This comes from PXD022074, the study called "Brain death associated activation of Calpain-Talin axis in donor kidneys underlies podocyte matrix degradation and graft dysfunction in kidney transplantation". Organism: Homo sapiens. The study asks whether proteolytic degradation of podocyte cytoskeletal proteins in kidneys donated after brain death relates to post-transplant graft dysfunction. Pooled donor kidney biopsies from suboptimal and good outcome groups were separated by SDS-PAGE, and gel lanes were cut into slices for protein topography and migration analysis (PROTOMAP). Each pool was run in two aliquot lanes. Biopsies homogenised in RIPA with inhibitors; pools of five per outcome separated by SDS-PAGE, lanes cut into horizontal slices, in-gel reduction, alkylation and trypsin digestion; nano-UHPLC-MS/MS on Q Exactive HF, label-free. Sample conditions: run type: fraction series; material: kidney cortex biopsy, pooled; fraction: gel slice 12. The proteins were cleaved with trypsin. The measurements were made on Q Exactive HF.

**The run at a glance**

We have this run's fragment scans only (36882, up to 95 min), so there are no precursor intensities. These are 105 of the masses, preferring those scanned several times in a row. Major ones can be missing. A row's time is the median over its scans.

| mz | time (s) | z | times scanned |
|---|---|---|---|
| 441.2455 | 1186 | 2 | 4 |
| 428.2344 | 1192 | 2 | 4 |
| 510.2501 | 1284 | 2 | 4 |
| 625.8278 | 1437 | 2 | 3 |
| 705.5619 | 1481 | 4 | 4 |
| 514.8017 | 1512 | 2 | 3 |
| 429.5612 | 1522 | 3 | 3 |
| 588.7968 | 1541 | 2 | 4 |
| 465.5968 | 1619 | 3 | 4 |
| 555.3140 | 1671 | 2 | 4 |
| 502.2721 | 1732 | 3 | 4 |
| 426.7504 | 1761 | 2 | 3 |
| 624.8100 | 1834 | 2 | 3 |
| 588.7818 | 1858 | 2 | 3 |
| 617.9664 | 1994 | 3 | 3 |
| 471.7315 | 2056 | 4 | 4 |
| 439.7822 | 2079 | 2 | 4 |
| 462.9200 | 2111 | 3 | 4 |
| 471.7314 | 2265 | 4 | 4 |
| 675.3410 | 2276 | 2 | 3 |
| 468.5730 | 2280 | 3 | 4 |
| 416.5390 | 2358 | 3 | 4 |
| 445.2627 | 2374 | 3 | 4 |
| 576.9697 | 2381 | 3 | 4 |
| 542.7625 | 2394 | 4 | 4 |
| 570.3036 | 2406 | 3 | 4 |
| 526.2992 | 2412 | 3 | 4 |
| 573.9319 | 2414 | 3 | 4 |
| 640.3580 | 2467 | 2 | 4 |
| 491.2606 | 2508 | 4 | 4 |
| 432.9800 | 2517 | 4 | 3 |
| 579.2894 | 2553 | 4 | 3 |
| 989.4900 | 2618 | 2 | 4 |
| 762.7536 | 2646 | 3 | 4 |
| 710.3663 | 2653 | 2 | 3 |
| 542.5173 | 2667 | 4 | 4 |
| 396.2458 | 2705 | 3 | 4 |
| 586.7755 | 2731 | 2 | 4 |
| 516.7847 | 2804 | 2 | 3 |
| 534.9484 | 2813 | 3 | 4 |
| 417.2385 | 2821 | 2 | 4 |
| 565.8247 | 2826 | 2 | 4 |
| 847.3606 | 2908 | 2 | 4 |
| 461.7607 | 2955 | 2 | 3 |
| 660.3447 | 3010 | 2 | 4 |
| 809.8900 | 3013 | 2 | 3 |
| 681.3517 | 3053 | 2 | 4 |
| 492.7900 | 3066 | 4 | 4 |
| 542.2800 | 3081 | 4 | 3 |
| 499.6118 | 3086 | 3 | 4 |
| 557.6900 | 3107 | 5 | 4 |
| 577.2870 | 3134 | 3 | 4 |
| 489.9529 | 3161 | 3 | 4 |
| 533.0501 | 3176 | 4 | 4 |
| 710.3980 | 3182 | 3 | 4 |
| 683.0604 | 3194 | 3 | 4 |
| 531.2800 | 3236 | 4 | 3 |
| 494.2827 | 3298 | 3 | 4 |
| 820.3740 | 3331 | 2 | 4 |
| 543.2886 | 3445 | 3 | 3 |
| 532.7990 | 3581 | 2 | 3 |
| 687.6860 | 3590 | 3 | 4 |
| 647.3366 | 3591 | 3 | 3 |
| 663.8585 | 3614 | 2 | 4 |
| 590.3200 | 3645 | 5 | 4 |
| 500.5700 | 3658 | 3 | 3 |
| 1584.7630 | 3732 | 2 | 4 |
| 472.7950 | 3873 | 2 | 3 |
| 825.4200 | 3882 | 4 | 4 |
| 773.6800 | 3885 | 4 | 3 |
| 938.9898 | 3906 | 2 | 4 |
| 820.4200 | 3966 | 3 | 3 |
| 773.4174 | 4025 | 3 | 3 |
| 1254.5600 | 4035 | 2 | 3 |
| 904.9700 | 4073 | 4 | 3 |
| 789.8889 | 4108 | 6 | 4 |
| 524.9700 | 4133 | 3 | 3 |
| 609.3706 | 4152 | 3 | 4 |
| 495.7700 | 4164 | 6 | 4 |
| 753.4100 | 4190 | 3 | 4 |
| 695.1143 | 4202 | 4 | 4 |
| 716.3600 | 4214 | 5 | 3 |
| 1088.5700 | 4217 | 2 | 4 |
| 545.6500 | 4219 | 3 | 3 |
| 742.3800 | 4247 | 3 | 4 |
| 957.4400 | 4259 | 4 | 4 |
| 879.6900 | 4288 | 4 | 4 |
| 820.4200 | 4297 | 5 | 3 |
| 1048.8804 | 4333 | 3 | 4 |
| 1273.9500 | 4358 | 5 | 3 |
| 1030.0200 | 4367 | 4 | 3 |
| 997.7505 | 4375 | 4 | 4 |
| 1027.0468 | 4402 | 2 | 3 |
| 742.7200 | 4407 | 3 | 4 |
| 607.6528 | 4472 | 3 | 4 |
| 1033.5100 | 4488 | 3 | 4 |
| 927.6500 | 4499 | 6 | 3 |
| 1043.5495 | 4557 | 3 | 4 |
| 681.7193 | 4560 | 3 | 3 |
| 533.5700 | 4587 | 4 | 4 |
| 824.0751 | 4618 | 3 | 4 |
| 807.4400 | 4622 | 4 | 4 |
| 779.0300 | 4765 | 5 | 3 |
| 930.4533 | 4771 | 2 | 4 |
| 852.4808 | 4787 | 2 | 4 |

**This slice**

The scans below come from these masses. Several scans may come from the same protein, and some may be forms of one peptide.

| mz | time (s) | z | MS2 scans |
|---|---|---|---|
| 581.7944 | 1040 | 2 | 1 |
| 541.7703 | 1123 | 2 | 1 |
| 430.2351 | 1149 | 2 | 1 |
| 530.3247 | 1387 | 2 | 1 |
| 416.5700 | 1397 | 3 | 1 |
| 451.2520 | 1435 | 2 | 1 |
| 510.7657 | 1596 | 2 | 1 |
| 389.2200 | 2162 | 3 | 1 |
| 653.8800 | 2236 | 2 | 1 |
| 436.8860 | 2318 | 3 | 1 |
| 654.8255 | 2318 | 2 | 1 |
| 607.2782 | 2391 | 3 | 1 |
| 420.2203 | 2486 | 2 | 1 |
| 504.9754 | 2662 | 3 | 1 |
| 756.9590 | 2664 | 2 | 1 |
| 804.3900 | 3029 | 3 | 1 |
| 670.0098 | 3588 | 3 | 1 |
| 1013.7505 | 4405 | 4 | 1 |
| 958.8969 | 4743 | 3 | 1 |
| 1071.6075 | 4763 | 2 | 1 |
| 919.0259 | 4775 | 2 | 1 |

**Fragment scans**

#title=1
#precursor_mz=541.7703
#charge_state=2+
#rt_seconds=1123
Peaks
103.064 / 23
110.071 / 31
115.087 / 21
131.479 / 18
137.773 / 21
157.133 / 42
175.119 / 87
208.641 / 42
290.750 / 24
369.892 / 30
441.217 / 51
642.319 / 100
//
Peak assignments:
mz,ion
110.071,immonium H
157.133,a2+
175.119,y1+
441.217,y3+
642.319,b6+
Likeliest peptide: ALREGDHER
Estimated probability: 90%

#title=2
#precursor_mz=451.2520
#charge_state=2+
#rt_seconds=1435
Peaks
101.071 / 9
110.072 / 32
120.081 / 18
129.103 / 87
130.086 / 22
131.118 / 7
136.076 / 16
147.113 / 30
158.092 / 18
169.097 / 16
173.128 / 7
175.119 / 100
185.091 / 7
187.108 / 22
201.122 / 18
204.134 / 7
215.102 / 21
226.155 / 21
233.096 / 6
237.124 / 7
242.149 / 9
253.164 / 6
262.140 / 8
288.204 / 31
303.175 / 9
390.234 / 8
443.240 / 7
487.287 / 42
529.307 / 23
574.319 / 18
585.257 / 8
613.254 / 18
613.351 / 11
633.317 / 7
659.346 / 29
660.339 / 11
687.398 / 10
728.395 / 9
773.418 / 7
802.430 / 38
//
Peak assignments:
mz,ion
129.103,y1-H2O+
130.086,y1-NH3+
147.113,y1+
187.108,a2+
215.102,b2+
262.140,y2+
390.234,y3+
487.287,y4+
574.319,y5+
687.398,y6+
802.430,y7+
Likeliest peptide: VDLSPKDK
Estimated probability: 99%

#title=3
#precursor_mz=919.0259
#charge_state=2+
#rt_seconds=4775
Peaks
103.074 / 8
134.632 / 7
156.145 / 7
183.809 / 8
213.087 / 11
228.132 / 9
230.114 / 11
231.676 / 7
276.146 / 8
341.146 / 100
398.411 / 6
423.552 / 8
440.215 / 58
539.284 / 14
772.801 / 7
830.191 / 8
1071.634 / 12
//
Peak assignments:
mz,ion
213.087,b2+
228.132,internal QV
341.146,b3+
440.215,b4+
539.284,b5+
1071.634,y10+
Likeliest peptide: [Delta:H(2)C(2)]-DAQVVQVVLDGLSNILK
Estimated probability: 40%
Close rivals: other 60%

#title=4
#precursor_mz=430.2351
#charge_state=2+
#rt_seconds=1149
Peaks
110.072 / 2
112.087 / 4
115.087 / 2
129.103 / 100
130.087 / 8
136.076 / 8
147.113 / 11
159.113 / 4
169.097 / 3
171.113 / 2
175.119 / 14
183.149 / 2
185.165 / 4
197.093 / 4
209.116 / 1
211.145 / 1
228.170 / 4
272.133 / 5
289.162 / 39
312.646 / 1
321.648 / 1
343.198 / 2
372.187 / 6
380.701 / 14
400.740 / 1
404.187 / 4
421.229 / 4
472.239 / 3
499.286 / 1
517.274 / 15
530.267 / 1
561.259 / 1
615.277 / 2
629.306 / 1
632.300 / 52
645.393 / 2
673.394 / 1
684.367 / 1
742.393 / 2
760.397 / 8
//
Peak assignments:
mz,ion
112.087,immonium R-NH3
175.119,y1+
211.145,b2-NH3+
228.170,b2+
272.133,y2-NH3+
289.162,y2+
343.198,b3+
372.187,y6-NH3++
380.701,y6++
404.187,y3+
421.229,p-H2O++
472.239,internal KDLD
517.274,y4+
615.277,y5-NH3+
632.300,y5+
742.393,y6-H2O+
760.397,y6+
Likeliest peptide: VKDLDNR
Estimated probability: 99%

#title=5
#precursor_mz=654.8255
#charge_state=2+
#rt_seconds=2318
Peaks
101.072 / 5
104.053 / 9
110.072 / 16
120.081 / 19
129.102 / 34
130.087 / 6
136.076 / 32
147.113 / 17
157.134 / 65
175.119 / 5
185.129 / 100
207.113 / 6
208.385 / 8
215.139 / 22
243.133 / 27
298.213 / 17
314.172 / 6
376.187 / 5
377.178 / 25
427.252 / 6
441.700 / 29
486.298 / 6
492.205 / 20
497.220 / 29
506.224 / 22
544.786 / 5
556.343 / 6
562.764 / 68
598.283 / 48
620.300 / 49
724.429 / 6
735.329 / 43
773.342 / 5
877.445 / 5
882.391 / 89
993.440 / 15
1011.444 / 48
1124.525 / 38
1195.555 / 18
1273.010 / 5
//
Peak assignments:
mz,ion
120.081,immonium F
157.134,a2+
185.129,b2+
215.139,internal LE-CO
243.133,internal LE
298.213,b3+
314.172,internal ALE
377.178,y3+
427.252,b4+
441.700,y7++
492.205,y4+
497.220,y8-H2O++
506.224,y8++
544.786,b9++
562.764,y9++
598.283,y10++
620.300,y5+
735.329,y6+
882.391,y7+
993.440,y8-H2O+
1011.444,y8+
1124.525,y9+
1195.555,y10+
Likeliest peptide: IALEFDKDRSD
Estimated probability: 99%

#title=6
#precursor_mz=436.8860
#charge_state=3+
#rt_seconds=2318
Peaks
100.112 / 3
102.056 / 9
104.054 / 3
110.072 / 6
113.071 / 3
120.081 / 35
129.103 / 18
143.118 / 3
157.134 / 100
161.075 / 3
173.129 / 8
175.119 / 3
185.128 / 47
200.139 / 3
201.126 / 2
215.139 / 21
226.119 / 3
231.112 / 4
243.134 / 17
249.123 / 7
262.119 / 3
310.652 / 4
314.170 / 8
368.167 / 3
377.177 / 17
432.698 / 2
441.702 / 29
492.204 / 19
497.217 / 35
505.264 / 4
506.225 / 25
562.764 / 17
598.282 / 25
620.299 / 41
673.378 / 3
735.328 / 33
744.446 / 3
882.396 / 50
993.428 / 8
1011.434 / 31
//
The same neutral mass as scan 5, in a different charge state and at about the same time. Shared peaks include that scan's y5+, y6+, y7+, y7++, y8+, y8++, y9++ and y10++.
Peak assignments:
mz,ion
102.056,immonium E
120.081,immonium F
157.134,a2+
185.128,b2+
215.139,internal LE-CO
243.134,internal LE
310.652,y5++
314.170,internal ALE
368.167,y6++
377.177,y3+
432.698,y7-H2O++
441.702,y7++
492.204,y4+
497.217,y8-H2O++
506.225,y8++
562.764,y9++
598.282,y10++
620.299,y5+
735.328,y6+
882.396,y7+
993.428,y8-H2O+
1011.434,y8+
Likeliest peptide: IALEFDKDRSD
Estimated probability: 99%

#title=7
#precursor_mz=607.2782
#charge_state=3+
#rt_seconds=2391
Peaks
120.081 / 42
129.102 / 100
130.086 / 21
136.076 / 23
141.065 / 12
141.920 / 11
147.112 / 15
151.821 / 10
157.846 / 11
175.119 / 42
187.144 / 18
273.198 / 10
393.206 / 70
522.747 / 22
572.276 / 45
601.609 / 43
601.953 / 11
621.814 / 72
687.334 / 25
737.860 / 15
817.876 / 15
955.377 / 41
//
Peak assignments:
mz,ion
120.081,immonium F
136.076,immonium Y
175.119,y1+
393.206,y6++
522.747,y9++
572.276,y4+
601.609,p-NH3+++
621.814,y11++
687.334,y12++
737.860,y13++
817.876,y14++
Likeliest peptide: QGC[Carbamidomethyl]TMVVGSDGRYFSR
Estimated probability: 99%

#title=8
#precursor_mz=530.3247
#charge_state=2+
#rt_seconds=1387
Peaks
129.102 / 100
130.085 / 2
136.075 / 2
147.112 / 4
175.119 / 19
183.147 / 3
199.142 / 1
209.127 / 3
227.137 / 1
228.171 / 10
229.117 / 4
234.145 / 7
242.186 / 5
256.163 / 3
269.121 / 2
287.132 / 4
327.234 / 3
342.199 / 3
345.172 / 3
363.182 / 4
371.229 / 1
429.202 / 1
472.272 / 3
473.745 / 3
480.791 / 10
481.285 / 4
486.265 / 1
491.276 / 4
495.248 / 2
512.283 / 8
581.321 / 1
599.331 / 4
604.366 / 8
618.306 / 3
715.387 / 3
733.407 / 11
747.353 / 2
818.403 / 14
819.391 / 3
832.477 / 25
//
Peak assignments:
mz,ion
129.102,y1-H2O+
130.085,y1-NH3+
147.112,y1+
228.171,b2+
234.145,y2+
327.234,b3+
345.172,y3-H2O+
363.182,y3+
371.229,internal ELK
472.272,y8-NH3++
480.791,y8++
491.276,y4+
604.366,y5+
715.387,y6-H2O+
733.407,y6+
832.477,y7+
Likeliest peptide: VKVELKESK
Estimated probability: 99%

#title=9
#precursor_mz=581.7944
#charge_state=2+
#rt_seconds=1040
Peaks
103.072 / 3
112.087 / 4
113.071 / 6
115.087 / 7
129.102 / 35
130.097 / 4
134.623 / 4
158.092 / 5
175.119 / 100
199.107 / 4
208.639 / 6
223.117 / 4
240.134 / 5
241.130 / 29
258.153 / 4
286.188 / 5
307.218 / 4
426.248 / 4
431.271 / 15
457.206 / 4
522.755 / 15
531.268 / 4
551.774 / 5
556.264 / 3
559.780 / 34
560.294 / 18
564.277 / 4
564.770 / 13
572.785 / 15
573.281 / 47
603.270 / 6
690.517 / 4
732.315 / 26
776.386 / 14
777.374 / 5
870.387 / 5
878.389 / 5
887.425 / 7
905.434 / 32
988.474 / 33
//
Peak assignments:
mz,ion
112.087,immonium R-NH3
158.092,y1-NH3+
175.119,y1+
241.130,b2-NH3+
258.153,b2+
286.188,y2-NH3+
431.271,y3+
457.206,b4-NH3+
522.755,y8-NH3++
531.268,y8++
572.785,p-H2O++
573.281,p-NH3++
603.270,b5+
732.315,b6+
776.386,y6+
887.425,y7-H2O+
905.434,y7+
988.474,b8+
Likeliest peptide: TRESEEQKR
Estimated probability: 99%

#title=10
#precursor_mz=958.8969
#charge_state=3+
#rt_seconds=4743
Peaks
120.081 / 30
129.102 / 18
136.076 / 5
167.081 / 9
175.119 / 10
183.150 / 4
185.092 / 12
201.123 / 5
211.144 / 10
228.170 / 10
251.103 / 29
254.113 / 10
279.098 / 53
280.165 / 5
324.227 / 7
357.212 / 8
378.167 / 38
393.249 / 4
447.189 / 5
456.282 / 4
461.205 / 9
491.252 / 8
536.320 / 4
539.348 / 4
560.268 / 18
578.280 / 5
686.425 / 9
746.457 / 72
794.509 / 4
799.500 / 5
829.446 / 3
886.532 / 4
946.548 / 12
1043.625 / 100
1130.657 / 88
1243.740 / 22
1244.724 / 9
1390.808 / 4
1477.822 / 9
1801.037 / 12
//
Peak assignments:
mz,ion
120.081,immonium F
136.076,immonium Y
167.081,internal SP-H2O
175.119,y1+
183.150,internal PL-CO
185.092,internal SP
201.123,internal IS
211.144,internal PL
228.170,internal VK
251.103,a2+
279.098,b2+
324.227,internal PLL
357.212,internal SLGV
378.167,b3+
491.252,b4+
536.320,y4+
560.268,b5-H2O+
578.280,b5+
746.457,y6+
829.446,b8-H2O+
1043.625,y9+
1130.657,y10+
1243.740,y11+
1390.808,y12+
Likeliest peptide: DYVISLGVVKPLLSFISPSIPITFLR
Estimated probability: 99%

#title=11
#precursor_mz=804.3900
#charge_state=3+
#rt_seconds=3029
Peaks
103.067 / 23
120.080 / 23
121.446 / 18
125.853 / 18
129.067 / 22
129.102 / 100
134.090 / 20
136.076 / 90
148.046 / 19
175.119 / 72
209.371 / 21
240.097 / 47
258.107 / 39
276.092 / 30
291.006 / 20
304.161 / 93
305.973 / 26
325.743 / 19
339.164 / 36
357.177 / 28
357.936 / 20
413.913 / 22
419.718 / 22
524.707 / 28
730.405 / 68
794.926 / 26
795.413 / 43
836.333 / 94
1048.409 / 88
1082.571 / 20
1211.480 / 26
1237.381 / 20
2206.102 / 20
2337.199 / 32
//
Peak assignments:
mz,ion
136.076,immonium Y
175.119,y1+
240.097,b2-H2O+
258.107,b2+
304.161,y2+
339.164,b3-H2O+
357.177,b3+
524.707,y10++
730.405,b12++
836.333,y8+
1048.409,y10+
1082.571,b9-H2O+
1211.480,y11+
Likeliest peptide: EQVIYPLKEVYPDSGSADDER via the M+1 peak
Estimated probability: 90%

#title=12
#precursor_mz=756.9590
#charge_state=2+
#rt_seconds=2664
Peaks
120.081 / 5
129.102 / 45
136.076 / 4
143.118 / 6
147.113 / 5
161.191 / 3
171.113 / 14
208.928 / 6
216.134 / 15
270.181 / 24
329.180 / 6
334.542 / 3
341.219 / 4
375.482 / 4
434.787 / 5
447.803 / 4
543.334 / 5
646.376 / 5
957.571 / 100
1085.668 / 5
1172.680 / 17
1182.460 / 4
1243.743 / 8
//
Peak assignments:
mz,ion
143.118,a2+
171.113,b2+
216.134,internal SK
270.181,b3+
341.219,b4+
543.334,y10++
646.376,y6+
957.571,y9+
1085.668,y10+
1172.680,y11+
1243.743,y12+
Likeliest peptide: GLVASKPTLATLSVR
Estimated probability: 90%

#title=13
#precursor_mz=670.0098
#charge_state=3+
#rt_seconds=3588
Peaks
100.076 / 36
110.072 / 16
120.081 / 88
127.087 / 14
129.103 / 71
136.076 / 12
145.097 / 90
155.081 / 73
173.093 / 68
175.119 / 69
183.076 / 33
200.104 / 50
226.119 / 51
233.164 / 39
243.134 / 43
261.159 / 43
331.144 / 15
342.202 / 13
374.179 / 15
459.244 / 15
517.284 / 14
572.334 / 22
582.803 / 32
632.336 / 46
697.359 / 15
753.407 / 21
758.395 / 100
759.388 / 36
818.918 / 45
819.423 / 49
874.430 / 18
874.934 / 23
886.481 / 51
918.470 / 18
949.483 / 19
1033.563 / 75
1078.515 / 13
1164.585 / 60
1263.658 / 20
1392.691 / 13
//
Peak assignments:
mz,ion
110.072,immonium H
120.081,immonium F
145.097,a2+
155.081,b2-H2O+
173.093,b2+
175.119,y1+
200.104,internal AQ
226.119,b3-H2O+
233.164,internal IF-CO
243.134,internal LE
261.159,internal IF
331.144,internal AQM
342.202,internal LEV
459.244,y3+
517.284,y8++
572.334,y4+
582.803,y9++
632.336,y10++
753.407,y12++
758.395,y6+
818.918,y13++
819.423,y13++ 13C
874.430,y14-NH3++
874.934,y14-NH3++ 13C
886.481,y7+
918.470,y15++
1033.563,y8+
1164.585,y9+
1263.658,y10+
1392.691,y11+
Likeliest peptide: ATAQMLEVMFKGEIFHR
Estimated probability: 99%

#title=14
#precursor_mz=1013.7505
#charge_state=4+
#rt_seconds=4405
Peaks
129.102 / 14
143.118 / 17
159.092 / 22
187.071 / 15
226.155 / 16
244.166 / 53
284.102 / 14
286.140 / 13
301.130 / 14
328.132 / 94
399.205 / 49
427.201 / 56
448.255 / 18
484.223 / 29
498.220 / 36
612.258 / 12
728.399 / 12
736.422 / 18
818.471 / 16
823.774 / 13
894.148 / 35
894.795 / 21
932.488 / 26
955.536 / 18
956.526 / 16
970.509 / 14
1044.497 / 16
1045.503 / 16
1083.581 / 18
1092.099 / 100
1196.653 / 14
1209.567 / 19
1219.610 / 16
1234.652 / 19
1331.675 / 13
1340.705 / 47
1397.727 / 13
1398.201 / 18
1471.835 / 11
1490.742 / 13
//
Peak assignments:
mz,ion
129.102,y1-H2O+
159.092,immonium W
187.071,internal GE
226.155,y2-H2O+
244.166,y2+
286.140,internal VGE
301.130,internal WN
328.132,b3+
399.205,a4+
427.201,b4+
448.255,y4+
484.223,b5+
498.220,internal PDGID
728.399,y19+++
736.422,y13++
818.471,y8+
894.148,y24+++
955.536,y9+
970.509,y17-H2O++
1083.581,y10+
1092.099,y19++
1234.652,y22++
1340.705,y24++
1397.727,y25++
1471.835,y13+
1490.742,y26++
Likeliest peptide: C[Pyro-carbamidomethyl]IAVGESDGSIWNPDGIDPKELEDFKLQHGSILGFPK
Estimated probability: 40%
Close rivals: other 60%

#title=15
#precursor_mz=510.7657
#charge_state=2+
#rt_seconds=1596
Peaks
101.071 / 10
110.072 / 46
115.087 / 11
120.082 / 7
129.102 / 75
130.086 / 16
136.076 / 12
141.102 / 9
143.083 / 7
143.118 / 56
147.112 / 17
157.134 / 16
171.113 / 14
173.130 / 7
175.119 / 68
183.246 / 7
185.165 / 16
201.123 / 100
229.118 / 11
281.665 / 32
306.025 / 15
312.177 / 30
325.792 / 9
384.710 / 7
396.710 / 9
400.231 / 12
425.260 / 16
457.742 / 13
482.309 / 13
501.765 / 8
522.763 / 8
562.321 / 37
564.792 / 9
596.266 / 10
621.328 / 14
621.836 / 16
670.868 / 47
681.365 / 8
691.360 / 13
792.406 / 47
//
Peak assignments:
mz,ion
110.072,immonium H
175.119,y1+
201.123,a2+
229.118,b2+
281.665,y4++
312.177,y2+
396.710,y6++
425.260,y3+
501.765,p-H2O++
562.321,y4+
596.266,b5+
691.360,y5+
792.406,y6+
Likeliest peptide: DLTEHLHR
Estimated probability: 99%

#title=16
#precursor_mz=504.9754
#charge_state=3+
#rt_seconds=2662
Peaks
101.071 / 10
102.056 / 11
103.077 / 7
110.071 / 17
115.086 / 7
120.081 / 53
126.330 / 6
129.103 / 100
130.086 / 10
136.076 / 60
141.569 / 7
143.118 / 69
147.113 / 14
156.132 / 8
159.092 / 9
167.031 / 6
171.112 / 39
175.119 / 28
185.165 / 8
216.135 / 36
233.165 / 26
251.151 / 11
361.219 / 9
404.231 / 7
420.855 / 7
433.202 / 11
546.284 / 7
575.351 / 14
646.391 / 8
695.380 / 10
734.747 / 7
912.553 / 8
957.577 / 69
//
The same neutral mass as scan 12, at another charge and at about the same time. The peaks in common include that scan's b2+, y6+ and y9+.
Peak assignments:
mz,ion
143.118,a2+
171.112,b2+
175.119,y1+
361.219,y3+
575.351,y5+
646.391,y6+
957.577,y9+
Likeliest peptide: GLVASKPTLATLSVR
Estimated probability: 90%

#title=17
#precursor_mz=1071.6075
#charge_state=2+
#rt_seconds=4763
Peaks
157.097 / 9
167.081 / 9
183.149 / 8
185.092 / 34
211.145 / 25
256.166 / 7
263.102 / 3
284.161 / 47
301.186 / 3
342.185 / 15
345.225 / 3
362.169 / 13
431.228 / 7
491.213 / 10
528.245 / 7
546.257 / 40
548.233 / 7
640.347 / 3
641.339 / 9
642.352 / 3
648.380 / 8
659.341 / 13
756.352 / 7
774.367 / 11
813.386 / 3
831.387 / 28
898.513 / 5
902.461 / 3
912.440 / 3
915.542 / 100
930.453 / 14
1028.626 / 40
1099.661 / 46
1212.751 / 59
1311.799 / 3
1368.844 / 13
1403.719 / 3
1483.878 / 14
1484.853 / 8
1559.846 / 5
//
Peak assignments: no ion series assigned
Likeliest peptide: no peptide assigned

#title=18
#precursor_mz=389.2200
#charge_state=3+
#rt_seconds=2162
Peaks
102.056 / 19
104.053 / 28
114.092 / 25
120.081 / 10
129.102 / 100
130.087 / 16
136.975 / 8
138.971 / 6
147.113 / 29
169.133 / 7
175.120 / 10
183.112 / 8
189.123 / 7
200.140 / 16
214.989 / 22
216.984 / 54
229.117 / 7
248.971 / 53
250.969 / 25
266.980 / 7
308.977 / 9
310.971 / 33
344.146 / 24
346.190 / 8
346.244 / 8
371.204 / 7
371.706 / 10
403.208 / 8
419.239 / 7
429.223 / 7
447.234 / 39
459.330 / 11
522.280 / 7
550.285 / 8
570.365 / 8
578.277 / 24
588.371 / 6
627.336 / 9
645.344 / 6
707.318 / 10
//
Peak assignments:
mz,ion
102.056,immonium E
104.053,immonium M
120.081,immonium F
129.102,y1-H2O+
130.087,y1-NH3+
147.113,y1+
346.190,b2+
346.244,y3+
419.239,a3+
429.223,b3-H2O+
447.234,b3+
459.330,y4+
570.365,y5-H2O+
578.277,b4+
588.371,y5+
707.318,b5+
Likeliest peptide: [Acetyl]-RFTMELAKK
Estimated probability: 85%
Close rivals: other 15%

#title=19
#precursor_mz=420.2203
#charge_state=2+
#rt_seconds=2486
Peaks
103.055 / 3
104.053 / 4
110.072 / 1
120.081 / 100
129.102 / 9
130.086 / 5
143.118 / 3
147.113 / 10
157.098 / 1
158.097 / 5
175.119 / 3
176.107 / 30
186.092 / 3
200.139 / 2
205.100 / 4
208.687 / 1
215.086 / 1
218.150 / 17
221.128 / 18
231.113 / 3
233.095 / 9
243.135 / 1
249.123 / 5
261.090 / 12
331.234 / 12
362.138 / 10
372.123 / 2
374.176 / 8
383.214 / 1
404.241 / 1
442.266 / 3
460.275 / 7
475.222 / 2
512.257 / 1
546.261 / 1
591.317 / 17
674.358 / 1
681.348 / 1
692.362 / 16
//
Peak assignments:
mz,ion
104.053,immonium M
120.081,immonium F
129.102,y1-H2O+
130.086,y1-NH3+
147.113,y1+
200.139,y2-H2O+
205.100,internal TM-CO
215.086,internal TM-H2O
218.150,y2+
221.128,a2+
231.113,b2-H2O+
233.095,internal TM
243.135,internal EL
249.123,b2+
261.090,internal ME
331.234,y3+
362.138,internal TME
374.176,internal MEL
442.266,y4-H2O+
460.275,y4+
475.222,internal TMEL
591.317,y5+
674.358,y6-H2O+
692.362,y6+
Likeliest peptide: FTMELAK
Estimated probability: 99%

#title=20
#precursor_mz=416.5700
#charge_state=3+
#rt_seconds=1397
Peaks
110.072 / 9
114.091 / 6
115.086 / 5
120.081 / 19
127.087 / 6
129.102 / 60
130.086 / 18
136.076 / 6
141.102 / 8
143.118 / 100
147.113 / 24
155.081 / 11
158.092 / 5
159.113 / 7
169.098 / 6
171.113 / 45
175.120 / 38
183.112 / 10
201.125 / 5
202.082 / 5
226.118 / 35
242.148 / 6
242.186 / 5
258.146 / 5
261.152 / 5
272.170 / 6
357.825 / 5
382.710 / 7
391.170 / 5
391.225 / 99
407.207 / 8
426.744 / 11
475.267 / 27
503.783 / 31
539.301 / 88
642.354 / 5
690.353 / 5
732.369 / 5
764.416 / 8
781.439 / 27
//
Peak assignments:
mz,ion
127.087,internal GP-CO
141.102,internal PA-CO
143.118,a2+
155.081,internal GP
158.092,y1-NH3+
169.098,internal PA
171.113,b2+
175.120,y1+
226.118,internal AGP
242.148,b3+
272.170,y2+
382.710,y8-NH3++
391.225,y8++
426.744,y9++
475.267,y10++
503.783,y11++
539.301,y12++
764.416,y8-NH3+
781.439,y8+
Likeliest peptide: AVAGPAPGAGARPR
Estimated probability: 99%

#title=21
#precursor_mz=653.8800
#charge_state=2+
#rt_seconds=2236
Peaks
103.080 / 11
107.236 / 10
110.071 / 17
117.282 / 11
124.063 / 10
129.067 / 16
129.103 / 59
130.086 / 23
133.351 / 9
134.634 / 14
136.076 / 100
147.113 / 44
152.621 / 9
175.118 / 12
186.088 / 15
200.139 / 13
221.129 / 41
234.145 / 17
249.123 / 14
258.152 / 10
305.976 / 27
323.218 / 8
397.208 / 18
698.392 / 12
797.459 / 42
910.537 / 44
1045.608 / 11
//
Peak assignments:
mz,ion
129.103,y1-H2O+
130.086,y1-NH3+
136.076,immonium Y
147.113,y1+
234.145,y2+
258.152,b2+
397.208,y3+
698.392,b6+
797.459,b7+
910.537,b8+
Likeliest peptide: TRNNVLVLYSK
Estimated probability: 99%

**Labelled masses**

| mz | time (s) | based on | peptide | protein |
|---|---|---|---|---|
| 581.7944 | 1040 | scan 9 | TRESEEQKR | GLUD1 |
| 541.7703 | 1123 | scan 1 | ALREGDHER | PDIA5 |
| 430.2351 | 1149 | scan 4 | VKDLDNR | STT3A |
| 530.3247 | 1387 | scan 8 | VKVELKESK | LBP |
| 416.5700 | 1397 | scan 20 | AVAGPAPGAGARPR | ABCD4 |
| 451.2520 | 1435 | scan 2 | VDLSPKDK | PDIA5 |
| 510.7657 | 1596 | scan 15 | DLTEHLHR | ABCD4 |
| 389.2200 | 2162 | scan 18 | [Acetyl]-RFTMELAKK | GLUD1 (or a close relative) |
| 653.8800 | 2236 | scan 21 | TRNNVLVLYSK | PDIA5 |
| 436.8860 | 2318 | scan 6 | IALEFDKDRSD | LACTB |
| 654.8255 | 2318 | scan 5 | IALEFDKDRSD | LACTB |
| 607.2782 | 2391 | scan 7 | QGC[Carbamidomethyl]TMVVGSDGRYFSR | PGM5 |
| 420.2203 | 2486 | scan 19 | FTMELAK | GLUD1 (or a close relative) |
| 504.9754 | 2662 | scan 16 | GLVASKPTLATLSVR | NISCH |
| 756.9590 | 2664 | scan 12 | GLVASKPTLATLSVR | NISCH |
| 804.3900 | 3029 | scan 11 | EQVIYPLKEVYPDSGSADDER via the M+1 peak | ABCD4 |
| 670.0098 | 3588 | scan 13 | ATAQMLEVMFKGEIFHR | LBP |
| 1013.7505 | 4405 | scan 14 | C[Pyro-carbamidomethyl]IAVGESDGSIWNPDGIDPKELEDFKLQHGSILGFPK (only a guess) | GLUD1 (or a close relative), if the peptide is right |
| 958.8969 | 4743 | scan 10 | DYVISLGVVKPLLSFISPSIPITFLR | KPNA4 (or a close relative) |
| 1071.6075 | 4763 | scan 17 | unknown | - |
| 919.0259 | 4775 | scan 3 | [Delta:H(2)C(2)]-DAQVVQVVLDGLSNILK (only a guess) | KPNA4, if the peptide is right |

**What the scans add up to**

- Scans 1, 2 and 21: 3 peptides of Protein disulfide-isomerase A5 (PDIA5, Q14554). These scans cover residues 45-55, 99-106 and 503-511 of its 519 residues.
- Scans 8 and 13: 2 peptides of Lipopolysaccharide-binding protein (LBP, P18428). These scans cover residues 238-254 and 407-415 of its 481 residues.
- Scans 9, 18 and 19: 3 peptides of Glutamate dehydrogenase 1, mitochondrial (GLUD1, P00367). These scans cover residues 91-99 and 204-212 of its 558 residues. 2 of the peptides could also come from a close relative. Scan 14 may belong here too.
- Scans 11, 15 and 20: 3 peptides of Lysosomal cobalamin transporter ABCD4 (ABCD4, O14678). These scans cover residues 2-15, 114-121 and 472-492 of its 606 residues.